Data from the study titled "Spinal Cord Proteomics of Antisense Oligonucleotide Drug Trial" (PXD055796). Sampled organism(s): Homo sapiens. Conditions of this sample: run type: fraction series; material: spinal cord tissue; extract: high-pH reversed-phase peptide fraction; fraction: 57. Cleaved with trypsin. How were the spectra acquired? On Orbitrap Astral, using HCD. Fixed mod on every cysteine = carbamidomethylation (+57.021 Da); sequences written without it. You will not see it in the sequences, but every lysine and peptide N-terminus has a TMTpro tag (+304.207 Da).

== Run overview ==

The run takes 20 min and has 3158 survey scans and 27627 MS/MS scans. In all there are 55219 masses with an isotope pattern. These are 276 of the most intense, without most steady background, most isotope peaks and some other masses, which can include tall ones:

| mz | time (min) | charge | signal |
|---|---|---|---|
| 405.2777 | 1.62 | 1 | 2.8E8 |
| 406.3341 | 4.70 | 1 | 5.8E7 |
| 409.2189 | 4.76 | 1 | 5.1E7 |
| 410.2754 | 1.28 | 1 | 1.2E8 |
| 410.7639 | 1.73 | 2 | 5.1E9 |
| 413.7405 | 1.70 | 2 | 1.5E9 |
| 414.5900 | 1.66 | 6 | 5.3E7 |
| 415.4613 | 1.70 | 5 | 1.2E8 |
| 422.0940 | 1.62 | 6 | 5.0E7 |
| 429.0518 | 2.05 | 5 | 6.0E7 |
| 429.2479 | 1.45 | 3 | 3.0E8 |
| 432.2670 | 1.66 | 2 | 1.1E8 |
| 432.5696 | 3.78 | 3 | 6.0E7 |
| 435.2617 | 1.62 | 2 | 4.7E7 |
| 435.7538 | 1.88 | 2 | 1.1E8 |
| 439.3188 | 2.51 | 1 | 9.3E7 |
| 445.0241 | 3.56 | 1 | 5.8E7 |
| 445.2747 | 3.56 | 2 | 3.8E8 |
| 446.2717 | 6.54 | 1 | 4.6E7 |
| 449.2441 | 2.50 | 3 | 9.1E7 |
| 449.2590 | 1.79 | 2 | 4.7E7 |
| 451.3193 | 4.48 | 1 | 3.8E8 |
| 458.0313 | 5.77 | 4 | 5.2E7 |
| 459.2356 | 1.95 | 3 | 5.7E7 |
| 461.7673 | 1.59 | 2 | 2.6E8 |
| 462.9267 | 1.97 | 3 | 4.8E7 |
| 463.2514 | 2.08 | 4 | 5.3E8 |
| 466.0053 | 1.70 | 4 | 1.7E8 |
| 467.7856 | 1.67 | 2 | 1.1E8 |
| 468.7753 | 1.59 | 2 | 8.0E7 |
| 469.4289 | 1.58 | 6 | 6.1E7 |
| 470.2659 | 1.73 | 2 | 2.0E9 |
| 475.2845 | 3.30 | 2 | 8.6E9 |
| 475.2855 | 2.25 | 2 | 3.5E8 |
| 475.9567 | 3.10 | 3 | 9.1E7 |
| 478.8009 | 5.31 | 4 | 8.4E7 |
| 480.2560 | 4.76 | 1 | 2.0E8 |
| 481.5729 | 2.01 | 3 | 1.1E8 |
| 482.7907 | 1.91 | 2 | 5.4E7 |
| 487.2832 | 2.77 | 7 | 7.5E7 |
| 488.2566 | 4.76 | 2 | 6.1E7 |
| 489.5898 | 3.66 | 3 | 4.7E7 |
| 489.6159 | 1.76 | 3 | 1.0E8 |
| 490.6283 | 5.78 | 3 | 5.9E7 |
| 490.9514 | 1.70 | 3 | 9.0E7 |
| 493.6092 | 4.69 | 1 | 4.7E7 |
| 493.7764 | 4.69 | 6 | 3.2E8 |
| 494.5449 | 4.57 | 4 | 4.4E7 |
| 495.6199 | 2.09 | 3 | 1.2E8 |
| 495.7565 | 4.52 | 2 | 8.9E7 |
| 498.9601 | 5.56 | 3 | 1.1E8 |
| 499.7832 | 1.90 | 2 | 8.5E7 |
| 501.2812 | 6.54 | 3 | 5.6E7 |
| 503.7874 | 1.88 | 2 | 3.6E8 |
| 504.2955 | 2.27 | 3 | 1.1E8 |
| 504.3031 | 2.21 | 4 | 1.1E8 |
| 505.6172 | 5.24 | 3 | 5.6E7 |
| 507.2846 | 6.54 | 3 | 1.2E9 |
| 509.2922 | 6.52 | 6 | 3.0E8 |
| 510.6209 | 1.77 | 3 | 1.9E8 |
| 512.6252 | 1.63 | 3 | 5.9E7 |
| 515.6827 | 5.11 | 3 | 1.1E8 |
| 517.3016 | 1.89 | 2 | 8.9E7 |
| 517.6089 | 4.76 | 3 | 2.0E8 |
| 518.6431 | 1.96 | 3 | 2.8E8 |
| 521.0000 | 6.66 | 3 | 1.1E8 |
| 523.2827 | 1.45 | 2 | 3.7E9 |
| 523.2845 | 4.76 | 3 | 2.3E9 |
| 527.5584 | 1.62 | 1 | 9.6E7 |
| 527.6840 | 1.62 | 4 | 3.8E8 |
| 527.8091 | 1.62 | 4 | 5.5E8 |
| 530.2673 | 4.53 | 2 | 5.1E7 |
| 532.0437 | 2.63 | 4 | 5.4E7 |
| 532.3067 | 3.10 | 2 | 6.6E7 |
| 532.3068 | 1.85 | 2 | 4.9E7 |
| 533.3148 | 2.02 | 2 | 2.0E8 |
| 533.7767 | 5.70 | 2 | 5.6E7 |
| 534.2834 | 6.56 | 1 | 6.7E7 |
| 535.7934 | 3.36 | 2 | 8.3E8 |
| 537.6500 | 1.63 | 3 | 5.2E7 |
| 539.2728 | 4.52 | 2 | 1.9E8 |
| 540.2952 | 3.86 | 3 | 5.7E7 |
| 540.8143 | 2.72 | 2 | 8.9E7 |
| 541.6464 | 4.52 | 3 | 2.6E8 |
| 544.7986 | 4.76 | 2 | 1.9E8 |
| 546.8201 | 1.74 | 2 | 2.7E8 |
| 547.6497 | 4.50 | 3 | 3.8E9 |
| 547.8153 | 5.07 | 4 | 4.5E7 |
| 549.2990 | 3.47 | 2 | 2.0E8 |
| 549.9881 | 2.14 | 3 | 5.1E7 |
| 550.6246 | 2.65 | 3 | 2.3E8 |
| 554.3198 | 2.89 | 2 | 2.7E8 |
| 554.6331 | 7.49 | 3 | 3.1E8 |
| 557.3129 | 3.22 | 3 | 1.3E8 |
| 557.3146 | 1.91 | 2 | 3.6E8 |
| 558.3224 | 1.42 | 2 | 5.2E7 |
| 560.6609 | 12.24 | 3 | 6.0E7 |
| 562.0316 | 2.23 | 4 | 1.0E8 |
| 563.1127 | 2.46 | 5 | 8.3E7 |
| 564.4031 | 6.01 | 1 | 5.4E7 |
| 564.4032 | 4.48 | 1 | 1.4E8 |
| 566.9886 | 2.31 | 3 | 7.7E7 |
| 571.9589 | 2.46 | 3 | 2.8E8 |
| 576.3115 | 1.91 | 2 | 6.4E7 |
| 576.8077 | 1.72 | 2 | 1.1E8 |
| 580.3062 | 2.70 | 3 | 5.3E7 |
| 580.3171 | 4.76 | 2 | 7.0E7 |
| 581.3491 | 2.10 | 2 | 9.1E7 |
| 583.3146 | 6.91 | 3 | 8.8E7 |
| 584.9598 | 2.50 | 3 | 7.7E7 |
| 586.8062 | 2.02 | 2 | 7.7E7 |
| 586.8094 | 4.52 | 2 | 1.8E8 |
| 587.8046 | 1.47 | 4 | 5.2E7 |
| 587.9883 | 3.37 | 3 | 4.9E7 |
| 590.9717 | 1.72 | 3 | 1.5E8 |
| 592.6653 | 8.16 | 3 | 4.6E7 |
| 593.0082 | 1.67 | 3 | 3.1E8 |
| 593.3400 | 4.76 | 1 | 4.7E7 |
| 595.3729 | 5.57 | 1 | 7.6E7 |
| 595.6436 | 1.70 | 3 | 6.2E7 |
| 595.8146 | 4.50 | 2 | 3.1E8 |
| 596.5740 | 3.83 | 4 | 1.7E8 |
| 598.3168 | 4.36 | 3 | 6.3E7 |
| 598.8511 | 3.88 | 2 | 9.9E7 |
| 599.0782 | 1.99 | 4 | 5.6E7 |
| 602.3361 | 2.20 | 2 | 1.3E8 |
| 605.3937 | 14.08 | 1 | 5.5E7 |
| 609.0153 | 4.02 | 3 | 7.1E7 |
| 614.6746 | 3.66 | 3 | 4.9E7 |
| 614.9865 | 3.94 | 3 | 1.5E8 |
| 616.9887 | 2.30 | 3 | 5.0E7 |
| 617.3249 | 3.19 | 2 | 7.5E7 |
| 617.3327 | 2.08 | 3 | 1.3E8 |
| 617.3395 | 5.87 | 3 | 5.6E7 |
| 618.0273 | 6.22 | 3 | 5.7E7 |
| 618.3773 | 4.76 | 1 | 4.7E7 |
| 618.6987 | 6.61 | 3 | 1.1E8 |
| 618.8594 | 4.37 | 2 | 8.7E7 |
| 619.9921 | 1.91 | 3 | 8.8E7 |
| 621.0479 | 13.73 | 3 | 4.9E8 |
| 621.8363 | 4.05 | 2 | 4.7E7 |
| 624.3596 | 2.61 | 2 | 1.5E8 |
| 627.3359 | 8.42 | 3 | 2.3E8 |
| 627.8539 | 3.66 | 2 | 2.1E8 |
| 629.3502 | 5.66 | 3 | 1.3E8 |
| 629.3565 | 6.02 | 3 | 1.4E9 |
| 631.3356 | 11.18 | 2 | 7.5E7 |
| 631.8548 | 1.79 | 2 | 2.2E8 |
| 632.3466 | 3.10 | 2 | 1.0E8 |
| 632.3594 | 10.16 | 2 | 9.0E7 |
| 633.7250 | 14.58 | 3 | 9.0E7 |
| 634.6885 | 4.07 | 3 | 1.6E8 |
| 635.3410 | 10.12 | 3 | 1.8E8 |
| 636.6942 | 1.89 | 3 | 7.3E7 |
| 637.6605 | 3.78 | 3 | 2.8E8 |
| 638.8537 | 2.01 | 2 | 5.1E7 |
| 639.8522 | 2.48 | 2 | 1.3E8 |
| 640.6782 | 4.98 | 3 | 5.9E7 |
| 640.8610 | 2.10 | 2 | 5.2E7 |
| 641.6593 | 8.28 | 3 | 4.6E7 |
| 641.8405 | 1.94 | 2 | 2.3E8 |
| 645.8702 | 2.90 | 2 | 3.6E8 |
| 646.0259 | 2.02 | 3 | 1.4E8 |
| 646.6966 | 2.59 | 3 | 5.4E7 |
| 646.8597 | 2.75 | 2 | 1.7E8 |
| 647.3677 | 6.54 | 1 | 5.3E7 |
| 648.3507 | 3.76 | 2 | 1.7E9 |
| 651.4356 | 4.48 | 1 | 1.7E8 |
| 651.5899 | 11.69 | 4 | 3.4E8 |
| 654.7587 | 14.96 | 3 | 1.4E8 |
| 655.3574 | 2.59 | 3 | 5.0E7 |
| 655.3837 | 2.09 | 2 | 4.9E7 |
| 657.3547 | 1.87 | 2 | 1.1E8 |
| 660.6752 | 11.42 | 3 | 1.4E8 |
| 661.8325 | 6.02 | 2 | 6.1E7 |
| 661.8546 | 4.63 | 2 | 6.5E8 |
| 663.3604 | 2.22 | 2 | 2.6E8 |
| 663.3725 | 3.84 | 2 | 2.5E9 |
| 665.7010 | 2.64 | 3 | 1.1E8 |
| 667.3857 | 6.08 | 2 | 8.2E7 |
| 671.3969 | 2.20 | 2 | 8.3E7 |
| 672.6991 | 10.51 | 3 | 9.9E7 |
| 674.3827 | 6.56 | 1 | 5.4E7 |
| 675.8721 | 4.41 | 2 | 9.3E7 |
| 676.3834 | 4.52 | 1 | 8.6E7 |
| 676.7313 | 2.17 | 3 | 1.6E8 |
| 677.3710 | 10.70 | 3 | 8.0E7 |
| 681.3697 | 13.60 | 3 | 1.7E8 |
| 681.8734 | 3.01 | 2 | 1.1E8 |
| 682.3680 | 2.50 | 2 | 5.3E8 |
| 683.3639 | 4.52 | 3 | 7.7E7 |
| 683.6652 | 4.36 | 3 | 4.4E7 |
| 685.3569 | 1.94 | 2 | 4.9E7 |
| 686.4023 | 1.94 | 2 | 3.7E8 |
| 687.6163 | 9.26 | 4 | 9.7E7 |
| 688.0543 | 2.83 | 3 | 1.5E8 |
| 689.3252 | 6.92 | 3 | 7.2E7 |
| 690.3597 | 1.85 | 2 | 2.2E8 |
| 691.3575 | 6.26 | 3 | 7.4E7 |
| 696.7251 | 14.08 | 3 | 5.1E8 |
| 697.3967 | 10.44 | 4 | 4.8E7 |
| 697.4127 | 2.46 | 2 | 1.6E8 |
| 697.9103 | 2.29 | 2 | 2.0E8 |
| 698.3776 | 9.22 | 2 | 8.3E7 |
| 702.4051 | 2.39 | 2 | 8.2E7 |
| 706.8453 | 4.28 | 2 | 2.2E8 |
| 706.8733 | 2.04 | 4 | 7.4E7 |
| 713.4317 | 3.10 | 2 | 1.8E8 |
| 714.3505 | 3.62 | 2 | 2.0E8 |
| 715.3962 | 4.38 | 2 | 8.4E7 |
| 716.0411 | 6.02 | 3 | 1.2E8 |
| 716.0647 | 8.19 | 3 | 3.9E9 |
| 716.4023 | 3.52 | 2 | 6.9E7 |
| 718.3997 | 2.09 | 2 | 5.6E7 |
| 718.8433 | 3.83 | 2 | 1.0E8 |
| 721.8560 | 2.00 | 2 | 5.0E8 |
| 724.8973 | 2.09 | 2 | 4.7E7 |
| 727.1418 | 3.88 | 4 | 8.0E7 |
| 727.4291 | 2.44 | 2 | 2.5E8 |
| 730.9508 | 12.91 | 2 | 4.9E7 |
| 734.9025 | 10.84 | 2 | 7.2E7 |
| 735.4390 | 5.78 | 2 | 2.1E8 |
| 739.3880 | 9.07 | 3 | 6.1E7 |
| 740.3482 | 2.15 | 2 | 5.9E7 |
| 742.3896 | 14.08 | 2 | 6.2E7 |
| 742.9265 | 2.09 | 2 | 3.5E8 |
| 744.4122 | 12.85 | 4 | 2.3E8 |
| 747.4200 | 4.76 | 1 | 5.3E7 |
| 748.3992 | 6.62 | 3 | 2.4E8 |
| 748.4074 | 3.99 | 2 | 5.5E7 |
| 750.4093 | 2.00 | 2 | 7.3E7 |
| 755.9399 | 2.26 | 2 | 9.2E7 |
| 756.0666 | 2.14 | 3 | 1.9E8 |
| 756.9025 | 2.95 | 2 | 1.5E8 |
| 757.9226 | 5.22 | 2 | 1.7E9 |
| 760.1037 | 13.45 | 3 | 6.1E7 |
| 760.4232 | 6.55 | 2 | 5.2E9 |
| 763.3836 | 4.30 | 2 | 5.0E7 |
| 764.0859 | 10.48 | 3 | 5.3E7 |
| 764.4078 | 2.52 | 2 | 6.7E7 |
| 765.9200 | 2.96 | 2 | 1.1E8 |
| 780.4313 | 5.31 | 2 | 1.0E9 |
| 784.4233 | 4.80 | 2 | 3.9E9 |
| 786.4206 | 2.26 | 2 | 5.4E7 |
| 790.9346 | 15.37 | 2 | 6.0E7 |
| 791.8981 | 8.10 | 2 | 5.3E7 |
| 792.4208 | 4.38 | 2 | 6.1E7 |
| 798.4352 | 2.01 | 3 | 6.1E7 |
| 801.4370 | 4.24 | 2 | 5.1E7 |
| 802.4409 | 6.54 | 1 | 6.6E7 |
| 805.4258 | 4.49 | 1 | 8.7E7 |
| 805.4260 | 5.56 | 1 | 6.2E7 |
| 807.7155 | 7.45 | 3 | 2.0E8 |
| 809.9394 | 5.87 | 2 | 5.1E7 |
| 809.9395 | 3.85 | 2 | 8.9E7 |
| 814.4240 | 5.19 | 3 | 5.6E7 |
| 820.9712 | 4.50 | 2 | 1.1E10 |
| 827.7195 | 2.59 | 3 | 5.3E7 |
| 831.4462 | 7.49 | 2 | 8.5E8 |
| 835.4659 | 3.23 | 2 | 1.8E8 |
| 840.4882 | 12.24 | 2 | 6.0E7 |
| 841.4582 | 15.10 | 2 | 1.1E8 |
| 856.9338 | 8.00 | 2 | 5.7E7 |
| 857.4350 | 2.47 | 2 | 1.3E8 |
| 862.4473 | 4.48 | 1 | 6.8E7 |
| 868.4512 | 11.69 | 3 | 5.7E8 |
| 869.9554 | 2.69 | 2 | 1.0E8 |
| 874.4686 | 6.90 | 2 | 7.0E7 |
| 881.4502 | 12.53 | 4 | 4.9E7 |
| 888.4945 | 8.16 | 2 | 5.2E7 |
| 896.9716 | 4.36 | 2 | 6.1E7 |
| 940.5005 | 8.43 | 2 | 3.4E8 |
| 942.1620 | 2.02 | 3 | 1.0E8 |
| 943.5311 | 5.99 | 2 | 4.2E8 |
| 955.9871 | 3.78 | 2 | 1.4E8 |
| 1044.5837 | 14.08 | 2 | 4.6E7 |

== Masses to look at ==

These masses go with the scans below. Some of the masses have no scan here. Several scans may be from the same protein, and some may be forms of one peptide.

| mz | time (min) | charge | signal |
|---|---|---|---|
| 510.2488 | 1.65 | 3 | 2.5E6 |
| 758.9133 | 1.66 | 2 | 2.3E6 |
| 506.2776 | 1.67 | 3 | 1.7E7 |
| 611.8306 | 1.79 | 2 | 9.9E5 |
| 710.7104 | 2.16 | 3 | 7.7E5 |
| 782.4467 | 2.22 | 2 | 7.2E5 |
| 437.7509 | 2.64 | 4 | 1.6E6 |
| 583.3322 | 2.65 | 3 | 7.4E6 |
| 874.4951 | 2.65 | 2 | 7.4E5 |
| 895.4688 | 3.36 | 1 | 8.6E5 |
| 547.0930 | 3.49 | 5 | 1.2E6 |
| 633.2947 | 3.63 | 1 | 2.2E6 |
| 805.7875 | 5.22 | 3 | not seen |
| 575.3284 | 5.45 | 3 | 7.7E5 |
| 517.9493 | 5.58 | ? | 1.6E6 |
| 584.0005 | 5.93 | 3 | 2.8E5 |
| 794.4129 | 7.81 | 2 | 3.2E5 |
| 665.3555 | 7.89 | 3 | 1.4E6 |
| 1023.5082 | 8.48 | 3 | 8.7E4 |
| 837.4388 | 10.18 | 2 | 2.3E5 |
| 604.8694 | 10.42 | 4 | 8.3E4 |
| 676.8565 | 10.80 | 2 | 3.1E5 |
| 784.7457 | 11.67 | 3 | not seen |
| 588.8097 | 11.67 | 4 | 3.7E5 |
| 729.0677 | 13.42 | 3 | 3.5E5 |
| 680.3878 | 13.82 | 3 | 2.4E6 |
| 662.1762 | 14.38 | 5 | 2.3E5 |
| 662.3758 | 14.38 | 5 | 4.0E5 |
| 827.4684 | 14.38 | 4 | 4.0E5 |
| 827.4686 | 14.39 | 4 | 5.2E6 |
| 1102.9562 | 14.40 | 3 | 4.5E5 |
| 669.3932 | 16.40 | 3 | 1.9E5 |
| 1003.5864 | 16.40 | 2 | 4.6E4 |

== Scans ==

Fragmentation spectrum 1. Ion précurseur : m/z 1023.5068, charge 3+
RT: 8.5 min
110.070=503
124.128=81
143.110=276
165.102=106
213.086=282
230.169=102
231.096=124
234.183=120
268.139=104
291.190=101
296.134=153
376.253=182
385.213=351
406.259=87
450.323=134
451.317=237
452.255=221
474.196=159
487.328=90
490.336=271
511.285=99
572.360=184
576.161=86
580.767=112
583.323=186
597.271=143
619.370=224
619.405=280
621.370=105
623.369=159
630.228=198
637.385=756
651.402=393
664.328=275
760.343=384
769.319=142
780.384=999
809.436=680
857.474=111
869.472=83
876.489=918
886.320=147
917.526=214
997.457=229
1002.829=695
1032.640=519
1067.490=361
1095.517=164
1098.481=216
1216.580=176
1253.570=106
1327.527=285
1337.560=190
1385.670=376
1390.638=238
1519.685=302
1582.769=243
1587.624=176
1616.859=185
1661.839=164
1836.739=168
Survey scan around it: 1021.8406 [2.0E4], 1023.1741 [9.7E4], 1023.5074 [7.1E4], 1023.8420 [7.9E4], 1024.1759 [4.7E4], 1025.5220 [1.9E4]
Call: TVCDWETGHEPFN[Deamidated]DPALRGEK as its M+1 isotope
Reliability: medium
Protein: Cytoplasmic FMR1-interacting protein 1 (CYFIP1, Q7L576), if the peptide is right
Assigned peaks:
m/z 780.38: b4
m/z 637.39: y3
m/z 110.07: H immonium
m/z 760.34: b10^2
m/z 1519.69: b10
m/z 1390.64: b9
m/z 451.32: y1
m/z 619.37: y3-H2O
m/z 1095.52: b6
m/z 474.20: int WETG
m/z 296.13: int TGH
m/z 1253.57: b8
m/z 487.33: b2-H2O
m/z 406.26: b1

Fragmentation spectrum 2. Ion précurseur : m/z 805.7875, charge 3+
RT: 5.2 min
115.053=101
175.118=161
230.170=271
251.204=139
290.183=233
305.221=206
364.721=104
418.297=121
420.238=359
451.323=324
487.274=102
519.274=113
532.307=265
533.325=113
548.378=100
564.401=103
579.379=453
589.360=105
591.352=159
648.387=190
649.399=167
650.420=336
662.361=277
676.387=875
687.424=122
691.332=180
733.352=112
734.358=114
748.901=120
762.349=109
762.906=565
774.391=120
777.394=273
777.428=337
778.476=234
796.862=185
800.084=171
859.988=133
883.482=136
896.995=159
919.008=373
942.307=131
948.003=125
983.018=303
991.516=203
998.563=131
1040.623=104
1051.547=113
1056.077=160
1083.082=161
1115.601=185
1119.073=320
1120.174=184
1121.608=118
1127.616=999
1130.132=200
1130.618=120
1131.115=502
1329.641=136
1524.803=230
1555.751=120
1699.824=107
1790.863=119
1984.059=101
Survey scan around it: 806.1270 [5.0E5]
Call: DLEDKEGEIQAGAK
Reliability: high
Protein: Cytoplasmic dynein 1 intermediate chain 2 (DYNC1I2, Q13409)
Assigned peaks:
m/z 762.91: b8^2
m/z 579.38: y3
m/z 919.01: b11^2
m/z 420.24: b1
m/z 650.42: y4
m/z 451.32: y1
m/z 983.02: b13^2
m/z 662.36: b3
m/z 777.39: b4
m/z 778.48: y5
m/z 1524.80: b8
m/z 883.48: b10^2
m/z 998.56: y13^2
m/z 533.33: b2

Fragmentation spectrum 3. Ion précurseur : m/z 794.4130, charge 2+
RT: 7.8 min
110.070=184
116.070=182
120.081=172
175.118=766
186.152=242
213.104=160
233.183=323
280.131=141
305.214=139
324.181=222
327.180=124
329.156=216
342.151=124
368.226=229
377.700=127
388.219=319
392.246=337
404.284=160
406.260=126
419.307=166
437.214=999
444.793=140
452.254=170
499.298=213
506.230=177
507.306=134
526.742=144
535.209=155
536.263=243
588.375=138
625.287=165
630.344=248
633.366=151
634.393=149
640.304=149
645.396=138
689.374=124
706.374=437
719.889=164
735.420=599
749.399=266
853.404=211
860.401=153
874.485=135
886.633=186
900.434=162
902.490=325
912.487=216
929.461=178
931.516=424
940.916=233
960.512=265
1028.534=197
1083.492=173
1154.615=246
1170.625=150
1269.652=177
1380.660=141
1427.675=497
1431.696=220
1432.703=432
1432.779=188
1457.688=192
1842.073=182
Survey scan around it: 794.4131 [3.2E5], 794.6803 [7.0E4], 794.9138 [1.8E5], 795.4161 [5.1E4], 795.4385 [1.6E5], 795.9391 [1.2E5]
Call: SLTEISTDFDR
Reliability: high
Protein: Ubiquitin carboxyl-terminal hydrolase CYLD (CYLD, Q9NQC7)
Assigned peaks:
m/z 437.21: y3
m/z 175.12: y1
m/z 735.42: b4
m/z 392.25: b1
m/z 853.40: y7
m/z 1083.49: y9
m/z 120.08: F immonium
m/z 535.21: y4-NH3
m/z 305.21: tag ion

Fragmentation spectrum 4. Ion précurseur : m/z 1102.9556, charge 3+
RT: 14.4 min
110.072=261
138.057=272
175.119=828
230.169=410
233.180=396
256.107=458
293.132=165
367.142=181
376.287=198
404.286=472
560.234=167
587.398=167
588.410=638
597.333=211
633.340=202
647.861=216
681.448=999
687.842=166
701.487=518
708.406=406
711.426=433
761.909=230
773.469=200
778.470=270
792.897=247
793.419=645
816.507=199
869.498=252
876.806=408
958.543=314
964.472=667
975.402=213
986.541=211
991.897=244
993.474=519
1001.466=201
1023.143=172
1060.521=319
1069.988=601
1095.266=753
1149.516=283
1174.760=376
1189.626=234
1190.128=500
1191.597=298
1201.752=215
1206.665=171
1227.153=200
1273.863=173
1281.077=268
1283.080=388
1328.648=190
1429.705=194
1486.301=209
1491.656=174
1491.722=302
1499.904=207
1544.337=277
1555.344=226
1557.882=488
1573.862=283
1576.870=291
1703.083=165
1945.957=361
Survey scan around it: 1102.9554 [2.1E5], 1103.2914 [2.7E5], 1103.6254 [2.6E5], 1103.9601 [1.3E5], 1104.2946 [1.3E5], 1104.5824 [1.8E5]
Call: VLALLDKPPFLTQLHSCFQTVDR
Reliability: fairly high
Protein: Protein kinase C alpha type (PRKCA, P17252)
Assigned peaks:
m/z 681.45: b7^2
m/z 175.12: y1
m/z 964.47: y16-H2O^2
m/z 588.41: b3
m/z 701.49: b4
m/z 1190.13: y17^2 M+1
m/z 1557.88: b22-H2O^2
m/z 404.29: b1
m/z 1945.96: y16
m/z 1491.72: y12
m/z 1149.52: y9
m/z 110.07: H immonium
m/z 1189.63: y17^2
m/z 376.29: a1
m/z 1023.14: b13^2
m/z 1703.08: b10

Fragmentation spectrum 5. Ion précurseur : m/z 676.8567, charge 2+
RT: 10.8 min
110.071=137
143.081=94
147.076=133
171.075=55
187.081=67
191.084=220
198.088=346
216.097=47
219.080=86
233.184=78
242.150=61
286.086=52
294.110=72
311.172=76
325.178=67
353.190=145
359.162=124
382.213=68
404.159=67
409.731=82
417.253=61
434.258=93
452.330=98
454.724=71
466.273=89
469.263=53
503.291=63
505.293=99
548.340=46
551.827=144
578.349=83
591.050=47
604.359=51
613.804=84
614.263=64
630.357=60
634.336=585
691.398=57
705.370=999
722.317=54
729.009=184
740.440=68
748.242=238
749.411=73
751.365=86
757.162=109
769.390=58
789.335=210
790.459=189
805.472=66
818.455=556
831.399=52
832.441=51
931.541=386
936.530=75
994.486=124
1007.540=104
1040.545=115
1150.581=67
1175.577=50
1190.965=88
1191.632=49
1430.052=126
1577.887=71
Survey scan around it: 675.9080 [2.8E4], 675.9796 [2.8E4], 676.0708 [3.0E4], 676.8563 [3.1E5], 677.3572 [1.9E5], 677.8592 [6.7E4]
Call: EAEALLQSMG
Reliability: high
Protein: Cytoplasmic dynein 1 intermediate chain 2 (DYNC1I2, Q13409)
Assigned peaks:
m/z 705.37: b4
m/z 634.34: b3
m/z 818.46: b5
m/z 931.54: b6
m/z 790.46: a5
m/z 505.29: b2
m/z 434.26: b1
m/z 294.11: y3
m/z 404.16: y4-H2O
m/z 831.40: y8-NH3

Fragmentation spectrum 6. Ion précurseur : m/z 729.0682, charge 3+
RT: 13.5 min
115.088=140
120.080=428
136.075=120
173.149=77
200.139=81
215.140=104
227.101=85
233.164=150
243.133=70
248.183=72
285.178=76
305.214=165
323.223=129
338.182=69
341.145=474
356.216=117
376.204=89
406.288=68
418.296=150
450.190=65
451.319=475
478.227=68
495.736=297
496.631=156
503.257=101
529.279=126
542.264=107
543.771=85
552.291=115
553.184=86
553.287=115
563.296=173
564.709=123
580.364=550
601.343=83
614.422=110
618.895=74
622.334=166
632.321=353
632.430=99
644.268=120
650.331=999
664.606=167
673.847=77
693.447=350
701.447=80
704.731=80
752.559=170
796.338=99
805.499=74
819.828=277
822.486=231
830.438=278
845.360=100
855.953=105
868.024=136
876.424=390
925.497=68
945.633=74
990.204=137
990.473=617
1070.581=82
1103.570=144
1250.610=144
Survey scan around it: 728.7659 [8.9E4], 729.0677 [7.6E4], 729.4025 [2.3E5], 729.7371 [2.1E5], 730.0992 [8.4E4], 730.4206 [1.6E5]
Call: EESPENLFLELEK
Reliability: high
Protein: Protein virilizer homolog (VIRMA, Q69YN4)
Assigned peaks:
m/z 650.33: b3
m/z 990.47: b6
m/z 580.36: y2
m/z 451.32: y1
m/z 341.15: int PEN
m/z 120.08: F immonium
m/z 876.42: b5
m/z 632.32: b3-H2O
m/z 693.45: y3
m/z 822.49: y4
m/z 563.30: b2
m/z 622.33: a3
m/z 305.21: tag ion
m/z 1250.61: b8
m/z 1103.57: b7
m/z 356.22: int LEL
m/z 215.14: int LE-CO
m/z 227.10: int PE
m/z 243.13: int LE

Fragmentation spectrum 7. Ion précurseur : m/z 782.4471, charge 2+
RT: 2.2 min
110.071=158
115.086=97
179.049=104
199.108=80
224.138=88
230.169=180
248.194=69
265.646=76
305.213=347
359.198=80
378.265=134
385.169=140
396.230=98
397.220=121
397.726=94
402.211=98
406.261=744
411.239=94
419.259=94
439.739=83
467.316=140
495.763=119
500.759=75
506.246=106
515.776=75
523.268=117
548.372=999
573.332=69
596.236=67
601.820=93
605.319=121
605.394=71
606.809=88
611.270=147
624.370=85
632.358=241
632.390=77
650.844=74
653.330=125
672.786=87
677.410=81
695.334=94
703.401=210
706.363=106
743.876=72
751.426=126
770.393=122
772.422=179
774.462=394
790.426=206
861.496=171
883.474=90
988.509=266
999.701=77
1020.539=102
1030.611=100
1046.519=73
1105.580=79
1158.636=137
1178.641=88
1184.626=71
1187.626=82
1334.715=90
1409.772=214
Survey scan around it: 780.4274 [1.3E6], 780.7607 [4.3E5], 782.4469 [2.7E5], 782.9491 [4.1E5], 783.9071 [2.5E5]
Call: TPEASPEPK
Reliability: high
Protein: 26S proteasome non-ATPase regulatory subunit 1 (PSMD1, Q99460)
Assigned peaks:
m/z 548.37: y2
m/z 406.26: b1
m/z 774.46: y4
m/z 305.21: tag ion
m/z 632.36: b3
m/z 703.40: b4
m/z 790.43: b5
m/z 772.42: b5-H2O
m/z 861.50: y5
m/z 611.27: int PEASPE
m/z 385.17: int PEAS
m/z 1158.64: y8
m/z 378.27: a1
m/z 677.41: y3

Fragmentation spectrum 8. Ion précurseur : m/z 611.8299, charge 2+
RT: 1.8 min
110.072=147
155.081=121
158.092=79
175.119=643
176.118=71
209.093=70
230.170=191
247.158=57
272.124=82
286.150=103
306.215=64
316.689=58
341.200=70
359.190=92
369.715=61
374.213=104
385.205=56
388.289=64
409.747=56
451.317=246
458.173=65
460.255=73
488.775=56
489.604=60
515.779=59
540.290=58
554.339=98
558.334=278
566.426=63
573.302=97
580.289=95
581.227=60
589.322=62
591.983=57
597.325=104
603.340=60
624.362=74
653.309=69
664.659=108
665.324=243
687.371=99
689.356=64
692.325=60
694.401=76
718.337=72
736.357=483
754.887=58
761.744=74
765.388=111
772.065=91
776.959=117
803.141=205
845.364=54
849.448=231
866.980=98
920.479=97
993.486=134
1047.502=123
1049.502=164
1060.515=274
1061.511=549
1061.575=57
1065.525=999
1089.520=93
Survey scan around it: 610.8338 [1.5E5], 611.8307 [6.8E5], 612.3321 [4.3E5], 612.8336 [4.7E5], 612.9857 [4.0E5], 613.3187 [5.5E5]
Call: CAEIAAQR
Reliability: fairly high
Protein: E3 ubiquitin-protein ligase UBR4 (UBR4, Q5T4S7)
Assigned peaks:
m/z 175.12: y1
m/z 558.33: y5
m/z 665.32: b3
m/z 849.45: b5
m/z 374.21: y3
m/z 286.15: y2-NH3
m/z 687.37: y6
m/z 920.48: b6
m/z 158.09: y1-NH3
m/z 385.21: int AEIA

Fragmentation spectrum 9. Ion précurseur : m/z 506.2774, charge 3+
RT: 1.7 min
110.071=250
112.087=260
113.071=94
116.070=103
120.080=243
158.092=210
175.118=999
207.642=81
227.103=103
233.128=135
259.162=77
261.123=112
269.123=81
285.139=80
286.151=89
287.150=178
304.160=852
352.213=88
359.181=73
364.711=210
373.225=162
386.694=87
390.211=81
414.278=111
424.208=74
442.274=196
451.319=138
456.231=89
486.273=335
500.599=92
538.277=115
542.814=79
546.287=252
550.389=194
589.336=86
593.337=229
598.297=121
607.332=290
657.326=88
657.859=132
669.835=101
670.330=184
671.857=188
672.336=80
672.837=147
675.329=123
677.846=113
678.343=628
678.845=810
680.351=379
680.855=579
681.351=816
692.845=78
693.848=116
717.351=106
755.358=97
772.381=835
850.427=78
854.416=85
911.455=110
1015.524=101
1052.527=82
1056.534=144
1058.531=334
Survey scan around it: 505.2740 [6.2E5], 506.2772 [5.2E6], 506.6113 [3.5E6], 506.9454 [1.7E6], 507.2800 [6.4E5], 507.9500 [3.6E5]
Call: HFRPELEER
Reliability: high
Protein: NADH dehydrogenase [ubiquinone] flavoprotein 1, mitochondrial (NDUFV1, P49821)
Assigned peaks:
m/z 175.12: y1
m/z 304.16: y2
m/z 772.38: y6
m/z 486.27: b5^2
m/z 1058.53: y8-NH3
m/z 607.33: b7^2
m/z 112.09: R-NH3 immonium
m/z 546.29: y4
m/z 110.07: H immonium
m/z 120.08: F immonium
m/z 158.09: y1-NH3
m/z 364.71: b3-NH3^2
m/z 442.27: b1
m/z 671.86: b8^2
m/z 373.23: b3^2
m/z 675.33: y5
m/z 538.28: y8^2
m/z 414.28: a1
m/z 911.46: y7-NH3
m/z 227.10: int PE
m/z 755.36: y6-NH3
m/z 500.60: p-NH3^3
m/z 286.15: y2-H2O
m/z 456.23: y7-NH3^2
m/z 657.33: y5-H2O
m/z 386.69: y6^2
m/z 589.34: b2
m/z 542.81: b6^2

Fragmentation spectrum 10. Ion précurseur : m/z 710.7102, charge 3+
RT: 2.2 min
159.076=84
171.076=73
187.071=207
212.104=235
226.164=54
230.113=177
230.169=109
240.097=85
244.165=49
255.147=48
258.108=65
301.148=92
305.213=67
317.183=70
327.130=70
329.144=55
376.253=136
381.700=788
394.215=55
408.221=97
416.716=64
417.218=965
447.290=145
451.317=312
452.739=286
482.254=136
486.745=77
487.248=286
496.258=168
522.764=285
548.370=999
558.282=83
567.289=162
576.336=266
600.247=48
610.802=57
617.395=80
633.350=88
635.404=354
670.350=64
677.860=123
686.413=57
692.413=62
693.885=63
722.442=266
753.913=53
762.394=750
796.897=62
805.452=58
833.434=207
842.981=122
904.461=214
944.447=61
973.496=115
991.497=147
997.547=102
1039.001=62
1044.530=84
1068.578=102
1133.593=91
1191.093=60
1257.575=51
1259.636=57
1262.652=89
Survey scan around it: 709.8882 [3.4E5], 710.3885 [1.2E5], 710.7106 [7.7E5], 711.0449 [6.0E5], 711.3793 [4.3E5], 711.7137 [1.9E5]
Call: AAEGEAASAASSTSSPK
Reliability: high
Protein: Myristoylated alanine-rich C-kinase substrate (MARCKS, P29966)
Assigned peaks:
m/z 548.37: y2
m/z 762.39: b5
m/z 635.40: y3
m/z 451.32: y1
m/z 722.44: y4
m/z 576.34: b3
m/z 212.10: int AAS-H2O
m/z 904.46: b7
m/z 833.43: b6
m/z 187.07: int EG
m/z 230.11: int AAS
m/z 991.50: b8
m/z 447.29: b2
m/z 376.25: b1
m/z 973.50: b8-H2O
m/z 997.55: y7
m/z 1068.58: y8
m/z 301.15: int AASA
m/z 1133.59: b10
m/z 633.35: b4
m/z 240.10: int AEG-H2O
m/z 1044.53: b9-H2O
m/z 159.08: int AS
m/z 617.40: y3-H2O
m/z 305.21: tag ion
m/z 258.11: int AEG
m/z 329.14: int GEAA
m/z 226.16: y1^2

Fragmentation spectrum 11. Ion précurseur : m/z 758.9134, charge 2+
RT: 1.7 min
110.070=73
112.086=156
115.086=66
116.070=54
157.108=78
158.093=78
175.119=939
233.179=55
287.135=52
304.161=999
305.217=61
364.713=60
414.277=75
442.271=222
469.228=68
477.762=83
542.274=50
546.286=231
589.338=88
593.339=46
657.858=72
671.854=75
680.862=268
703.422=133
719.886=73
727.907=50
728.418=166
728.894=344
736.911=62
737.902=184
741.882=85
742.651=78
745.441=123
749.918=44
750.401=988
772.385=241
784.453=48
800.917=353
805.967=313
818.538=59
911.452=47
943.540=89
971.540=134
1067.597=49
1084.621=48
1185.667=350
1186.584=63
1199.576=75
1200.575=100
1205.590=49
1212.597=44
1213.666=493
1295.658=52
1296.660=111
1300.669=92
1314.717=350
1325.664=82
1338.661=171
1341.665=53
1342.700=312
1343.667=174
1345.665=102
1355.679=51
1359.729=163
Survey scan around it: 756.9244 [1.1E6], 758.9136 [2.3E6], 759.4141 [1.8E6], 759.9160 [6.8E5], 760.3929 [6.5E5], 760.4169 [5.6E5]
The same neutral mass as scan 9, in a different charge state and at about the same time. Shared peaks include scan 9's b1, b2, b8^2, y1, y2, y4 and y6.
Call: HFRPELEER
Reliability: high
Protein: NADH dehydrogenase [ubiquinone] flavoprotein 1, mitochondrial (NDUFV1, P49821)
Assigned peaks:
m/z 304.16: y2
m/z 750.40: p-NH3^2
m/z 175.12: y1
m/z 1213.67: b7
m/z 1185.67: a7
m/z 1314.72: a8
m/z 1342.70: b8
m/z 772.39: y6
m/z 546.29: y4
m/z 442.27: b1
m/z 728.42: b3-NH3
m/z 112.09: R-NH3 immonium
m/z 971.54: b5
m/z 745.44: b3
m/z 943.54: a5
m/z 589.34: b2
m/z 477.76: b5-NH3^2
m/z 1325.66: b8-NH3
m/z 157.11: y1-H2O
m/z 158.09: y1-NH3
m/z 671.85: b8^2
m/z 414.28: a1
m/z 110.07: H immonium
m/z 469.23: int PELE
m/z 287.14: y2-NH3
m/z 1067.60: b6-NH3
m/z 1084.62: b6
m/z 911.45: y7-NH3
m/z 749.92: p-H2O^2

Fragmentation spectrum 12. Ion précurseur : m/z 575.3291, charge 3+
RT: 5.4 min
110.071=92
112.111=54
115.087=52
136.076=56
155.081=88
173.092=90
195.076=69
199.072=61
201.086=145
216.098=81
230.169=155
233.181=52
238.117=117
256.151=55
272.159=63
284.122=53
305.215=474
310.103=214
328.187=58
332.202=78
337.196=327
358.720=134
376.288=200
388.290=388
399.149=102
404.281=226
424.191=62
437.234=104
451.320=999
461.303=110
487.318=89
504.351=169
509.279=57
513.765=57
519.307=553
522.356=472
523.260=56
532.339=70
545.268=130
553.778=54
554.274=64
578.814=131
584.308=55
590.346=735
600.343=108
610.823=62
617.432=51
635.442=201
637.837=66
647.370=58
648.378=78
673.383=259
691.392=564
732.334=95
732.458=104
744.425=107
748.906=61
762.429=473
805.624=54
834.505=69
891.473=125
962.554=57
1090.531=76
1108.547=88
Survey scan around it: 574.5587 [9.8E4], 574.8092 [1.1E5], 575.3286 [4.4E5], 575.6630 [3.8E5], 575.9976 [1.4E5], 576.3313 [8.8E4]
Call: no peptide assigned

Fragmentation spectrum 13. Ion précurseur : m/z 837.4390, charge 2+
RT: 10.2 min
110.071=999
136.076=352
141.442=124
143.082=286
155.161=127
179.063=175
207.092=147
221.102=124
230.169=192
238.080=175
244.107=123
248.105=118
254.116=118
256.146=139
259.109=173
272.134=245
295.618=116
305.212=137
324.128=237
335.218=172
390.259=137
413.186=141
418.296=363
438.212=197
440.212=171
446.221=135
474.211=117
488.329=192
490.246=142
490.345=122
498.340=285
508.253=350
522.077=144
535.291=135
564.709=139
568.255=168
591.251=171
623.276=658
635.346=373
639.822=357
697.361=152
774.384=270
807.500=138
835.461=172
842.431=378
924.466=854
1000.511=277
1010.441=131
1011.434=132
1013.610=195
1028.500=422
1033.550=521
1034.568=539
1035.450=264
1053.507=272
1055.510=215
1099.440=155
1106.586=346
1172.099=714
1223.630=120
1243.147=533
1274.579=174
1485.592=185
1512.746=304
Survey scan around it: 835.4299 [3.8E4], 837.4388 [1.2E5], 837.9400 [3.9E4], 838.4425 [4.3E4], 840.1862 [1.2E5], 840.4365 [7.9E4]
Call: IEVLYEDEGFR
Reliability: fairly high
Protein: 26S proteasome non-ATPase regulatory subunit 1 (PSMD1, Q99460)
Assigned peaks:
m/z 623.28: y5
m/z 418.30: b1
m/z 136.08: Y immonium
m/z 508.25: y4
m/z 490.25: y4-H2O
m/z 305.21: tag ion
m/z 1011.43: y8-NH3
m/z 1010.44: y8-H2O

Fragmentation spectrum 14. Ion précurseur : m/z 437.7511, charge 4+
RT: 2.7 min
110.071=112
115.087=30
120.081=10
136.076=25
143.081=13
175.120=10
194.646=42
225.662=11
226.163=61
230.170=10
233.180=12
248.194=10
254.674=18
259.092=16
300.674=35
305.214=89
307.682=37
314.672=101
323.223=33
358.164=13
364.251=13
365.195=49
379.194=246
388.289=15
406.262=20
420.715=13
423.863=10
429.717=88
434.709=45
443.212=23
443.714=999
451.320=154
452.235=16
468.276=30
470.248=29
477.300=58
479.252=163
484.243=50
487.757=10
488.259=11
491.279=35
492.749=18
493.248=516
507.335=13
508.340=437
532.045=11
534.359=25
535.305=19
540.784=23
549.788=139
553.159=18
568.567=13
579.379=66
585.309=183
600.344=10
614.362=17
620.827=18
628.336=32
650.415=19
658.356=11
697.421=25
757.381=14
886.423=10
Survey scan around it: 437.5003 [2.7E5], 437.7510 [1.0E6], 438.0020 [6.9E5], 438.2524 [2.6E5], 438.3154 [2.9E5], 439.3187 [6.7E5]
Call: AN[Deamidated]HEEVLAAGK
Reliability: high
Protein: Purine nucleoside phosphorylase (PNP, P00491)
Assigned peaks:
m/z 443.71: b5^2
m/z 493.25: b6^2
m/z 508.34: y2
m/z 379.19: b4^2
m/z 585.31: b8^2
m/z 451.32: y1
m/z 549.79: b7^2
m/z 110.07: H immonium
m/z 314.67: b3^2
m/z 305.21: tag ion
m/z 579.38: y3
m/z 226.16: y1^2
m/z 484.24: b6-H2O^2
m/z 434.71: b5-H2O^2
m/z 491.28: b2
m/z 628.34: b3
m/z 115.09: int AA-CO
m/z 540.78: b7-H2O^2
m/z 650.42: y4
m/z 254.67: y2^2
m/z 620.83: b9^2
m/z 259.09: int EE
m/z 757.38: b4
m/z 143.08: int AA
m/z 886.42: b5
m/z 600.34: a3

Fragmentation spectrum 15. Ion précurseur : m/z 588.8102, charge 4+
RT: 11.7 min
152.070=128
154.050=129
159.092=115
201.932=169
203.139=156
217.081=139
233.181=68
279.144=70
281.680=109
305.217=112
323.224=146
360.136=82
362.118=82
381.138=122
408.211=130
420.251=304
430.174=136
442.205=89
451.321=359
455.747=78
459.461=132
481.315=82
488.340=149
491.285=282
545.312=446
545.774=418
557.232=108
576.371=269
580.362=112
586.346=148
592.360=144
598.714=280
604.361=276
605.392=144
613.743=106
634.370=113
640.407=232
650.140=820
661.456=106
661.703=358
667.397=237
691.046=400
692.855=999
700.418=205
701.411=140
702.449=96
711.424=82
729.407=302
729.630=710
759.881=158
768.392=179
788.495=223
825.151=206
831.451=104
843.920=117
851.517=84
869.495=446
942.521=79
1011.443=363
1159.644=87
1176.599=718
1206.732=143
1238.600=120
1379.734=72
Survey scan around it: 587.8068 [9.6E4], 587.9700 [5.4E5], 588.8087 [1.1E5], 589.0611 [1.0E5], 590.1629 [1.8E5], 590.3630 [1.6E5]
Call: DALPSPGEWEDLASEK
Reliability: high
Protein: Isoform 2 of Nuclear receptor coactivator 7 (NCOA7, Q8NI08-2)
Assigned peaks:
m/z 451.32: y1
m/z 491.29: b2
m/z 604.36: b3
m/z 576.37: a3
m/z 667.40: y3
m/z 586.35: b3-H2O
m/z 701.41: b4
m/z 159.09: W immonium
m/z 580.36: y2
m/z 305.22: tag ion
m/z 281.68: y2-H2O^2
m/z 851.52: y5
m/z 942.52: b7

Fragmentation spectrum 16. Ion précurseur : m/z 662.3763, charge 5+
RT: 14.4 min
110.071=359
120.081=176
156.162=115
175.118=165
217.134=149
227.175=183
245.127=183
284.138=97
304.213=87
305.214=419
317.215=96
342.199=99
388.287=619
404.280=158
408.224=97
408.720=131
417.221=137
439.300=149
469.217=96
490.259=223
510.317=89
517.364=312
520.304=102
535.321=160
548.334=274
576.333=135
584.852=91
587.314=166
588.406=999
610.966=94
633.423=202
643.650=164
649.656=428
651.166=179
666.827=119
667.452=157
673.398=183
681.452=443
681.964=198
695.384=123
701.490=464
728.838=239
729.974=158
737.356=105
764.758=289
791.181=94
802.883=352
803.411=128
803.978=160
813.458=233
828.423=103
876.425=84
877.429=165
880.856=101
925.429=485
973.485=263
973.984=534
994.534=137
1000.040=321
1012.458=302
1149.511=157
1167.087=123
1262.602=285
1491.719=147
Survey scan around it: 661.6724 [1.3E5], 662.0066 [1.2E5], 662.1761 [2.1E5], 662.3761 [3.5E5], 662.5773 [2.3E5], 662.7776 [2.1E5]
Call: VLALLDKPPFLTQLHSCFQTVDR as its M+1 isotope
Reliability: high
Protein: Protein kinase C alpha type (PRKCA, P17252)
Assigned peaks:
m/z 588.41: b3
m/z 973.98: y16^2 M+1
m/z 925.43: y7
m/z 701.49: b4
m/z 681.45: b7^2
m/z 305.21: tag ion
m/z 110.07: H immonium
m/z 802.88: y13^2
m/z 517.36: b2
m/z 1012.46: y8
m/z 1262.60: y10
m/z 548.33: int DK
m/z 973.49: y16^2
m/z 490.26: y4
m/z 245.13: int PF
m/z 227.18: int LL
m/z 120.08: F immonium
m/z 587.31: int PFLTQ
m/z 175.12: y1
m/z 729.97: b8^2
m/z 404.28: b1
m/z 1149.51: y9
m/z 217.13: int PF-CO
m/z 1491.72: y12
m/z 737.36: y12-H2O^2
m/z 876.43: y14^2

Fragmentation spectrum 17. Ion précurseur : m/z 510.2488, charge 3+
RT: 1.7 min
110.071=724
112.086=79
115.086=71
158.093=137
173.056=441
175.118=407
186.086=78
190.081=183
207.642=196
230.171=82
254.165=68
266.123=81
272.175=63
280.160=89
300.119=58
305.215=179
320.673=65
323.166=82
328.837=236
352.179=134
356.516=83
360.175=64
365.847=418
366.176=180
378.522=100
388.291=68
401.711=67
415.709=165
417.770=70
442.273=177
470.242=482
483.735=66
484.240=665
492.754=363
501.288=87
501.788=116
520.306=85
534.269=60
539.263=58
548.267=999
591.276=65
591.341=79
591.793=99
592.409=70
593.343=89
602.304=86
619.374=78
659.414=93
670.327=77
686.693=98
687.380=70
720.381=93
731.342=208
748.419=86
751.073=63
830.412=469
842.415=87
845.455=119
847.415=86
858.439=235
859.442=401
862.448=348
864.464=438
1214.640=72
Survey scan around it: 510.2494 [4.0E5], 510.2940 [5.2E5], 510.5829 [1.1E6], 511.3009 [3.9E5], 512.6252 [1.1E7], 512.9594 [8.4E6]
Call: HCEVHQMIGN
Reliability: high
Protein: Glycerophosphocholine cholinephosphodiesterase ENPP6 (ENPP6, Q6UWR7)
Assigned peaks:
m/z 548.27: b6^2
m/z 110.07: H immonium
m/z 484.24: b5^2
m/z 830.41: b4
m/z 173.06: y2-NH3
m/z 731.34: b3
m/z 190.08: y2
m/z 366.18: b3^2
m/z 305.22: tag ion
m/z 442.27: b1
m/z 415.71: b4^2
m/z 602.30: b2
m/z 670.33: b8^2
m/z 539.26: b6-H2O^2

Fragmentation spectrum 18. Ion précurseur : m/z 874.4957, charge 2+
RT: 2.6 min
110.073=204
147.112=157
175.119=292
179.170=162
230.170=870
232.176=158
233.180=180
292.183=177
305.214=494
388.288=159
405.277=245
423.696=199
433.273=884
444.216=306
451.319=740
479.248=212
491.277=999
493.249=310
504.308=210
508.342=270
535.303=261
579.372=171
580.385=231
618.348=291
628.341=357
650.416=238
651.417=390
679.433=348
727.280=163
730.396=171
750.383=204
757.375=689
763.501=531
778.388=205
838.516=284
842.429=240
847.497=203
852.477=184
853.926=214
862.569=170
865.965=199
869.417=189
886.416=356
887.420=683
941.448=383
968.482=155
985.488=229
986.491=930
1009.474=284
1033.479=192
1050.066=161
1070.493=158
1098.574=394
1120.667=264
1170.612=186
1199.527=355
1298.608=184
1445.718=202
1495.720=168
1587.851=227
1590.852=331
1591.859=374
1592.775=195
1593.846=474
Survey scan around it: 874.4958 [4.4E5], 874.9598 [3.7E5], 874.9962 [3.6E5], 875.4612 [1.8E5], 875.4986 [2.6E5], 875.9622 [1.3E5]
Same neutral mass as scan 14, in a different charge state and at about the same time. Shared peaks include scan 14's b3, b4, b5, b6^2, y1, y2, y3 and y4.
Call: AN[Deamidated]HEEVLAAGK
Reliability: high
Protein: Purine nucleoside phosphorylase (PNP, P00491)
Assigned peaks:
m/z 491.28: b2
m/z 451.32: y1
m/z 757.38: b4
m/z 763.50: y5
m/z 305.21: tag ion
m/z 1098.57: b7
m/z 628.34: b3
m/z 886.42: b5
m/z 493.25: b6^2
m/z 508.34: y2
m/z 1120.67: y8
m/z 650.42: y4
m/z 985.49: b6
m/z 110.07: H immonium
m/z 579.37: y3
m/z 862.57: y6

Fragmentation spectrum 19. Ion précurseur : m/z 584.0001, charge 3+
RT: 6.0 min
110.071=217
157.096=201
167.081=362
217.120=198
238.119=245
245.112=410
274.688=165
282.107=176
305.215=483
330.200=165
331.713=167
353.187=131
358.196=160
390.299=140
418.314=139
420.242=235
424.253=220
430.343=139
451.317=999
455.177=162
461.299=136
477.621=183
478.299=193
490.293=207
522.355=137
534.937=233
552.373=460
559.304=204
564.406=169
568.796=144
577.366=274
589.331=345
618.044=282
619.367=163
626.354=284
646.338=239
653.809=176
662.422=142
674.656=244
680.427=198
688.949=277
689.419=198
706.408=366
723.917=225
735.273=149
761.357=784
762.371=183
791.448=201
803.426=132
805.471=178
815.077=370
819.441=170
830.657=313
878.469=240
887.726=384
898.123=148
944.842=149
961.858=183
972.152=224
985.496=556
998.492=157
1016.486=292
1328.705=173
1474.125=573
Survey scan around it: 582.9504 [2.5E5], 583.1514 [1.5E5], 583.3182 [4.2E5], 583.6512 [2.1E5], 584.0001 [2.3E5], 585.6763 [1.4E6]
Call: DPEDPSAVALK
Reliability: high
Protein: Phosphatidylinositol 4-kinase beta (PI4KB, Q9UBF8)
Assigned peaks:
m/z 451.32: y1
m/z 761.36: b4
m/z 305.22: tag ion
m/z 1016.49: b7
m/z 646.34: b3
m/z 420.24: b1
m/z 564.41: y2

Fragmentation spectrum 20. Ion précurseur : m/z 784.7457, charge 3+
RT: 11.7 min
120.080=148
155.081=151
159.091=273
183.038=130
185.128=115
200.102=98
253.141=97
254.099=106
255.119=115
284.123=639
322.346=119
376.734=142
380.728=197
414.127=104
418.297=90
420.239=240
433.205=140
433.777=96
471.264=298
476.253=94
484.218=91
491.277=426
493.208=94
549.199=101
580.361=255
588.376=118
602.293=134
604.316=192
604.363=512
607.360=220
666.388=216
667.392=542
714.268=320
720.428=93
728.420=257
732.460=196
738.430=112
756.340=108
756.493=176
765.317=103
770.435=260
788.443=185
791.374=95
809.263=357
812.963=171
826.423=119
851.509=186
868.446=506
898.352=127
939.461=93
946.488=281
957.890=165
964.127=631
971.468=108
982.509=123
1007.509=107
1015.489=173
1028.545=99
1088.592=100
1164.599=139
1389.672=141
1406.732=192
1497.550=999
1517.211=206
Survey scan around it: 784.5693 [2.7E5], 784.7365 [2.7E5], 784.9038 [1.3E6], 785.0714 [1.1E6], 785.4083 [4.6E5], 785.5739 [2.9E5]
Same neutral mass as scan 15, at another charge and at about the same time. Shared peaks include that scan's b2, b3, y2, y3 and y5.
Call: DALPSPGEWEDLASEK
Reliability: high
Protein: Isoform 2 of Nuclear receptor coactivator 7 (NCOA7, Q8NI08-2)
Assigned peaks:
m/z 284.12: int PGE
m/z 667.39: y3
m/z 604.36: b3
m/z 491.28: b2
m/z 714.27: int PGEWED
m/z 159.09: W immonium
m/z 770.44: b5-H2O
m/z 580.36: y2
m/z 420.24: b1
m/z 851.51: y5
m/z 788.44: b5
m/z 738.43: y4
m/z 720.43: y4-H2O

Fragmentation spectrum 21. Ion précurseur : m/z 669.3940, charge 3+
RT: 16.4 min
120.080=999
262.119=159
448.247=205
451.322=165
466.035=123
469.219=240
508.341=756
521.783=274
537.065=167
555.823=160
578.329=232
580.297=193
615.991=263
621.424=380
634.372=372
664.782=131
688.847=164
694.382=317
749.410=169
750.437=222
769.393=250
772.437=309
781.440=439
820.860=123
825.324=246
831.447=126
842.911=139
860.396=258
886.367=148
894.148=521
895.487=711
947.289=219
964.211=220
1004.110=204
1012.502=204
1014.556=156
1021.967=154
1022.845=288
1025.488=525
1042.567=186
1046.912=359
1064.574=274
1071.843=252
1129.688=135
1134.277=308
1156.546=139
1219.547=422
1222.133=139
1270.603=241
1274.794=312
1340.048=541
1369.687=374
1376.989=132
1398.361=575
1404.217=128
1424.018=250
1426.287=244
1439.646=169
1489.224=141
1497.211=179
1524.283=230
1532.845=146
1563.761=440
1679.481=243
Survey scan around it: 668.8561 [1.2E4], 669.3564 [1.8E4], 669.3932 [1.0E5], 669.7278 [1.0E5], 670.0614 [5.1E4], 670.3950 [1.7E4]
Call: LTDFNFLMVLGK
Reliability: high
Protein: Protein kinase C alpha type (PRKCA, P17252) (or a close relative)
Assigned peaks:
m/z 120.08: F immonium
m/z 508.34: y2
m/z 895.49: b5
m/z 781.44: b4
m/z 621.42: y3
m/z 634.37: b3
m/z 1042.57: b6
m/z 451.32: y1
m/z 1014.56: a6

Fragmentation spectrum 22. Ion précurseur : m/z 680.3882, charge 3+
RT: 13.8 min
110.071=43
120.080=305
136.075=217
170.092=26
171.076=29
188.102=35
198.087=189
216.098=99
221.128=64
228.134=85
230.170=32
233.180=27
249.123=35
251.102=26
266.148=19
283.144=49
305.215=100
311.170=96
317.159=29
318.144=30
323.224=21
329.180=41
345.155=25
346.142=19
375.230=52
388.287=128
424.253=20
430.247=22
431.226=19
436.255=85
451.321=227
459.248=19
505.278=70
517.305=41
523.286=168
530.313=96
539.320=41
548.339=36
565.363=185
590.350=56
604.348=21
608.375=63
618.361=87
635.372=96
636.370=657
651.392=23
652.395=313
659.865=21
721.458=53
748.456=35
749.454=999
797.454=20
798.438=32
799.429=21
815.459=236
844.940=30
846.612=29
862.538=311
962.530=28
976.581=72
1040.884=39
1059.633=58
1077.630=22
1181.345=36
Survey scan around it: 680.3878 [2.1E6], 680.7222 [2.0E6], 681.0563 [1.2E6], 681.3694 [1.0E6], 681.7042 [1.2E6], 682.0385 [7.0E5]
Call: MSLIINTFYSNK
Reliability: high
Protein: Heat shock protein HSP 90-alpha (HSP90AA1, P07900) (or a close relative)
Assigned peaks:
m/z 749.45: b4
m/z 636.37: b3
m/z 652.40: y3
m/z 862.54: b5
m/z 120.08: F immonium
m/z 815.46: y4
m/z 451.32: y1
m/z 136.08: Y immonium
m/z 198.09: int NT-H2O
m/z 565.36: y2
m/z 523.29: b2
m/z 305.22: tag ion
m/z 216.10: int NT
m/z 311.17: int INT-H2O
m/z 635.37: y3-NH3
m/z 618.36: b3-H2O
m/z 228.13: int IN
m/z 436.26: b1
m/z 976.58: b6
m/z 505.28: b2-H2O
m/z 221.13: int TF-CO
m/z 608.38: a3
m/z 721.46: a4
m/z 329.18: int INT
m/z 548.34: y2-NH3
m/z 249.12: int TF
m/z 188.10: int NT-CO
m/z 798.44: y4-NH3
m/z 962.53: y5
m/z 251.10: int YS
m/z 1077.63: b7
m/z 797.45: y4-H2O

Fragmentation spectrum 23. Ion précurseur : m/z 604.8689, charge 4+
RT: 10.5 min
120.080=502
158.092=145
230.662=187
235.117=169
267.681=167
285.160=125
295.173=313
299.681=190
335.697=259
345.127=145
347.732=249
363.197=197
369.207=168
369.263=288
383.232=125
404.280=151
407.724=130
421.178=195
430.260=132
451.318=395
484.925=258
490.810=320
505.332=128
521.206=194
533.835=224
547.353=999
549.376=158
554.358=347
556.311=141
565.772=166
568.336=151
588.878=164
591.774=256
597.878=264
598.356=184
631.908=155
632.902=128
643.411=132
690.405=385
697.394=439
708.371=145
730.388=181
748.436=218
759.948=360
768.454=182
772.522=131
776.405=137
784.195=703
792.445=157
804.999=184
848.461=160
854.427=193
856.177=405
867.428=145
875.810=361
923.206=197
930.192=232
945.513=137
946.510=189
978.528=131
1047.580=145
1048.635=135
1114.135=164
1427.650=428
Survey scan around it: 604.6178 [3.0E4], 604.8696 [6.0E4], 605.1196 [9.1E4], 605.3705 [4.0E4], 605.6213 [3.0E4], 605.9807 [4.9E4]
Call: KGWLTINNIGIM[Oxidation]K
Reliability: high
Protein: Dynamin-1 (DNM1, Q05193)
Assigned peaks:
m/z 547.35: b4^2
m/z 451.32: y1
m/z 759.95: b8-NH3^2
m/z 490.81: b3^2
m/z 369.26: b1^2
m/z 597.88: b5^2
m/z 299.68: y2^2
m/z 598.36: y2
m/z 768.45: y4
m/z 267.68: y2-CH4SO^2
m/z 588.88: b5-H2O^2

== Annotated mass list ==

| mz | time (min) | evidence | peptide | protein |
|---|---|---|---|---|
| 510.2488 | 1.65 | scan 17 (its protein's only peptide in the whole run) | HCEVHQMIGN | ENPP6 (rests on one peptide) |
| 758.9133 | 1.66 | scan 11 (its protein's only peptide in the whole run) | HFRPELEER | NDUFV1 (rests on one peptide) |
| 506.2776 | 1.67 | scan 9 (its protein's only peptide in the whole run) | HFRPELEER | NDUFV1 (rests on one peptide) |
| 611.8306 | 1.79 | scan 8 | CAEIAAQR | UBR4 |
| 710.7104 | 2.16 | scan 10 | AAEGEAASAASSTSSPK | MARCKS |
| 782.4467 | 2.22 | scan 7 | TPEASPEPK | PSMD1 |
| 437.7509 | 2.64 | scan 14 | AN[Deamidated]HEEVLAAGK | PNP |
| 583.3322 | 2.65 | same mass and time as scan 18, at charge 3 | AN[Deamidated]HEEVLAAGK | PNP |
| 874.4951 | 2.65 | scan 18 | AN[Deamidated]HEEVLAAGK | PNP |
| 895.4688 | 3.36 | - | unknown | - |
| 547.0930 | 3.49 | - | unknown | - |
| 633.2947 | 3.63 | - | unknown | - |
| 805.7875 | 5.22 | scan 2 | DLEDKEGEIQAGAK | DYNC1I2 |
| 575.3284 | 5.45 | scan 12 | unknown | - |
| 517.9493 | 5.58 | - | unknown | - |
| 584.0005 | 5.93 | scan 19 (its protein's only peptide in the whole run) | DPEDPSAVALK | PI4KB (rests on one peptide) |
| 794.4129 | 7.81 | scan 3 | SLTEISTDFDR | CYLD |
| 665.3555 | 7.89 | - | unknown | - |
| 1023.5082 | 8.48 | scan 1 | TVCDWETGHEPFN[Deamidated]DPALRGEK as its M+1 isotope (uncertain) | CYFIP1, if the peptide is right |
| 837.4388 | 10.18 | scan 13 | IEVLYEDEGFR | PSMD1 |
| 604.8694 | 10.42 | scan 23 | KGWLTINNIGIM[Oxidation]K | DNM1 |
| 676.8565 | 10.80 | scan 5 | EAEALLQSMG | DYNC1I2 |
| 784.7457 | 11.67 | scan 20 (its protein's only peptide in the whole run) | DALPSPGEWEDLASEK | NCOA7 (rests on one peptide) |
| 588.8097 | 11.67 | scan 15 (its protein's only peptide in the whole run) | DALPSPGEWEDLASEK | NCOA7 (rests on one peptide) |
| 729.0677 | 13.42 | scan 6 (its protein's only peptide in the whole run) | EESPENLFLELEK | VIRMA (rests on one peptide) |
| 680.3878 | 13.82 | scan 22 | MSLIINTFYSNK | HSP90AA1 (or a close relative) |
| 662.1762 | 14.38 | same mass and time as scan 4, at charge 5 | VLALLDKPPFLTQLHSCFQTVDR | PRKCA |
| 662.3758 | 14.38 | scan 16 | VLALLDKPPFLTQLHSCFQTVDR as its M+1 isotope | PRKCA |
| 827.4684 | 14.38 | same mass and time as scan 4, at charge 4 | VLALLDKPPFLTQLHSCFQTVDR | PRKCA |
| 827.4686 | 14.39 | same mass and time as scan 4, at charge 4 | VLALLDKPPFLTQLHSCFQTVDR | PRKCA |
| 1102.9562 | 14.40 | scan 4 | VLALLDKPPFLTQLHSCFQTVDR | PRKCA |
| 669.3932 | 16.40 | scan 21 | LTDFNFLMVLGK | PRKCA (or a close relative) |
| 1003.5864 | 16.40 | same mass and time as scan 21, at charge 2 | LTDFNFLMVLGK | PRKCA (or a close relative) |

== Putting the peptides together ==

- Scans 2 and 5: 2 peptides of Cytoplasmic dynein 1 intermediate chain 2 (DYNC1I2, Q13409). These scans cover residues 59-68 and 251-264 of its 638 residues.
- Scans 4, 16 and 21: 2 peptides of Protein kinase C alpha type (PRKCA, P17252). These scans cover residues 336-347 and 390-412 of its 672 residues. 1 of the peptides could also come from a close relative.
- Scans 7 and 13: 2 peptides of 26S proteasome non-ATPase regulatory subunit 1 (PSMD1, Q99460). These scans cover residues 45-55 and 311-319 of its 953 residues.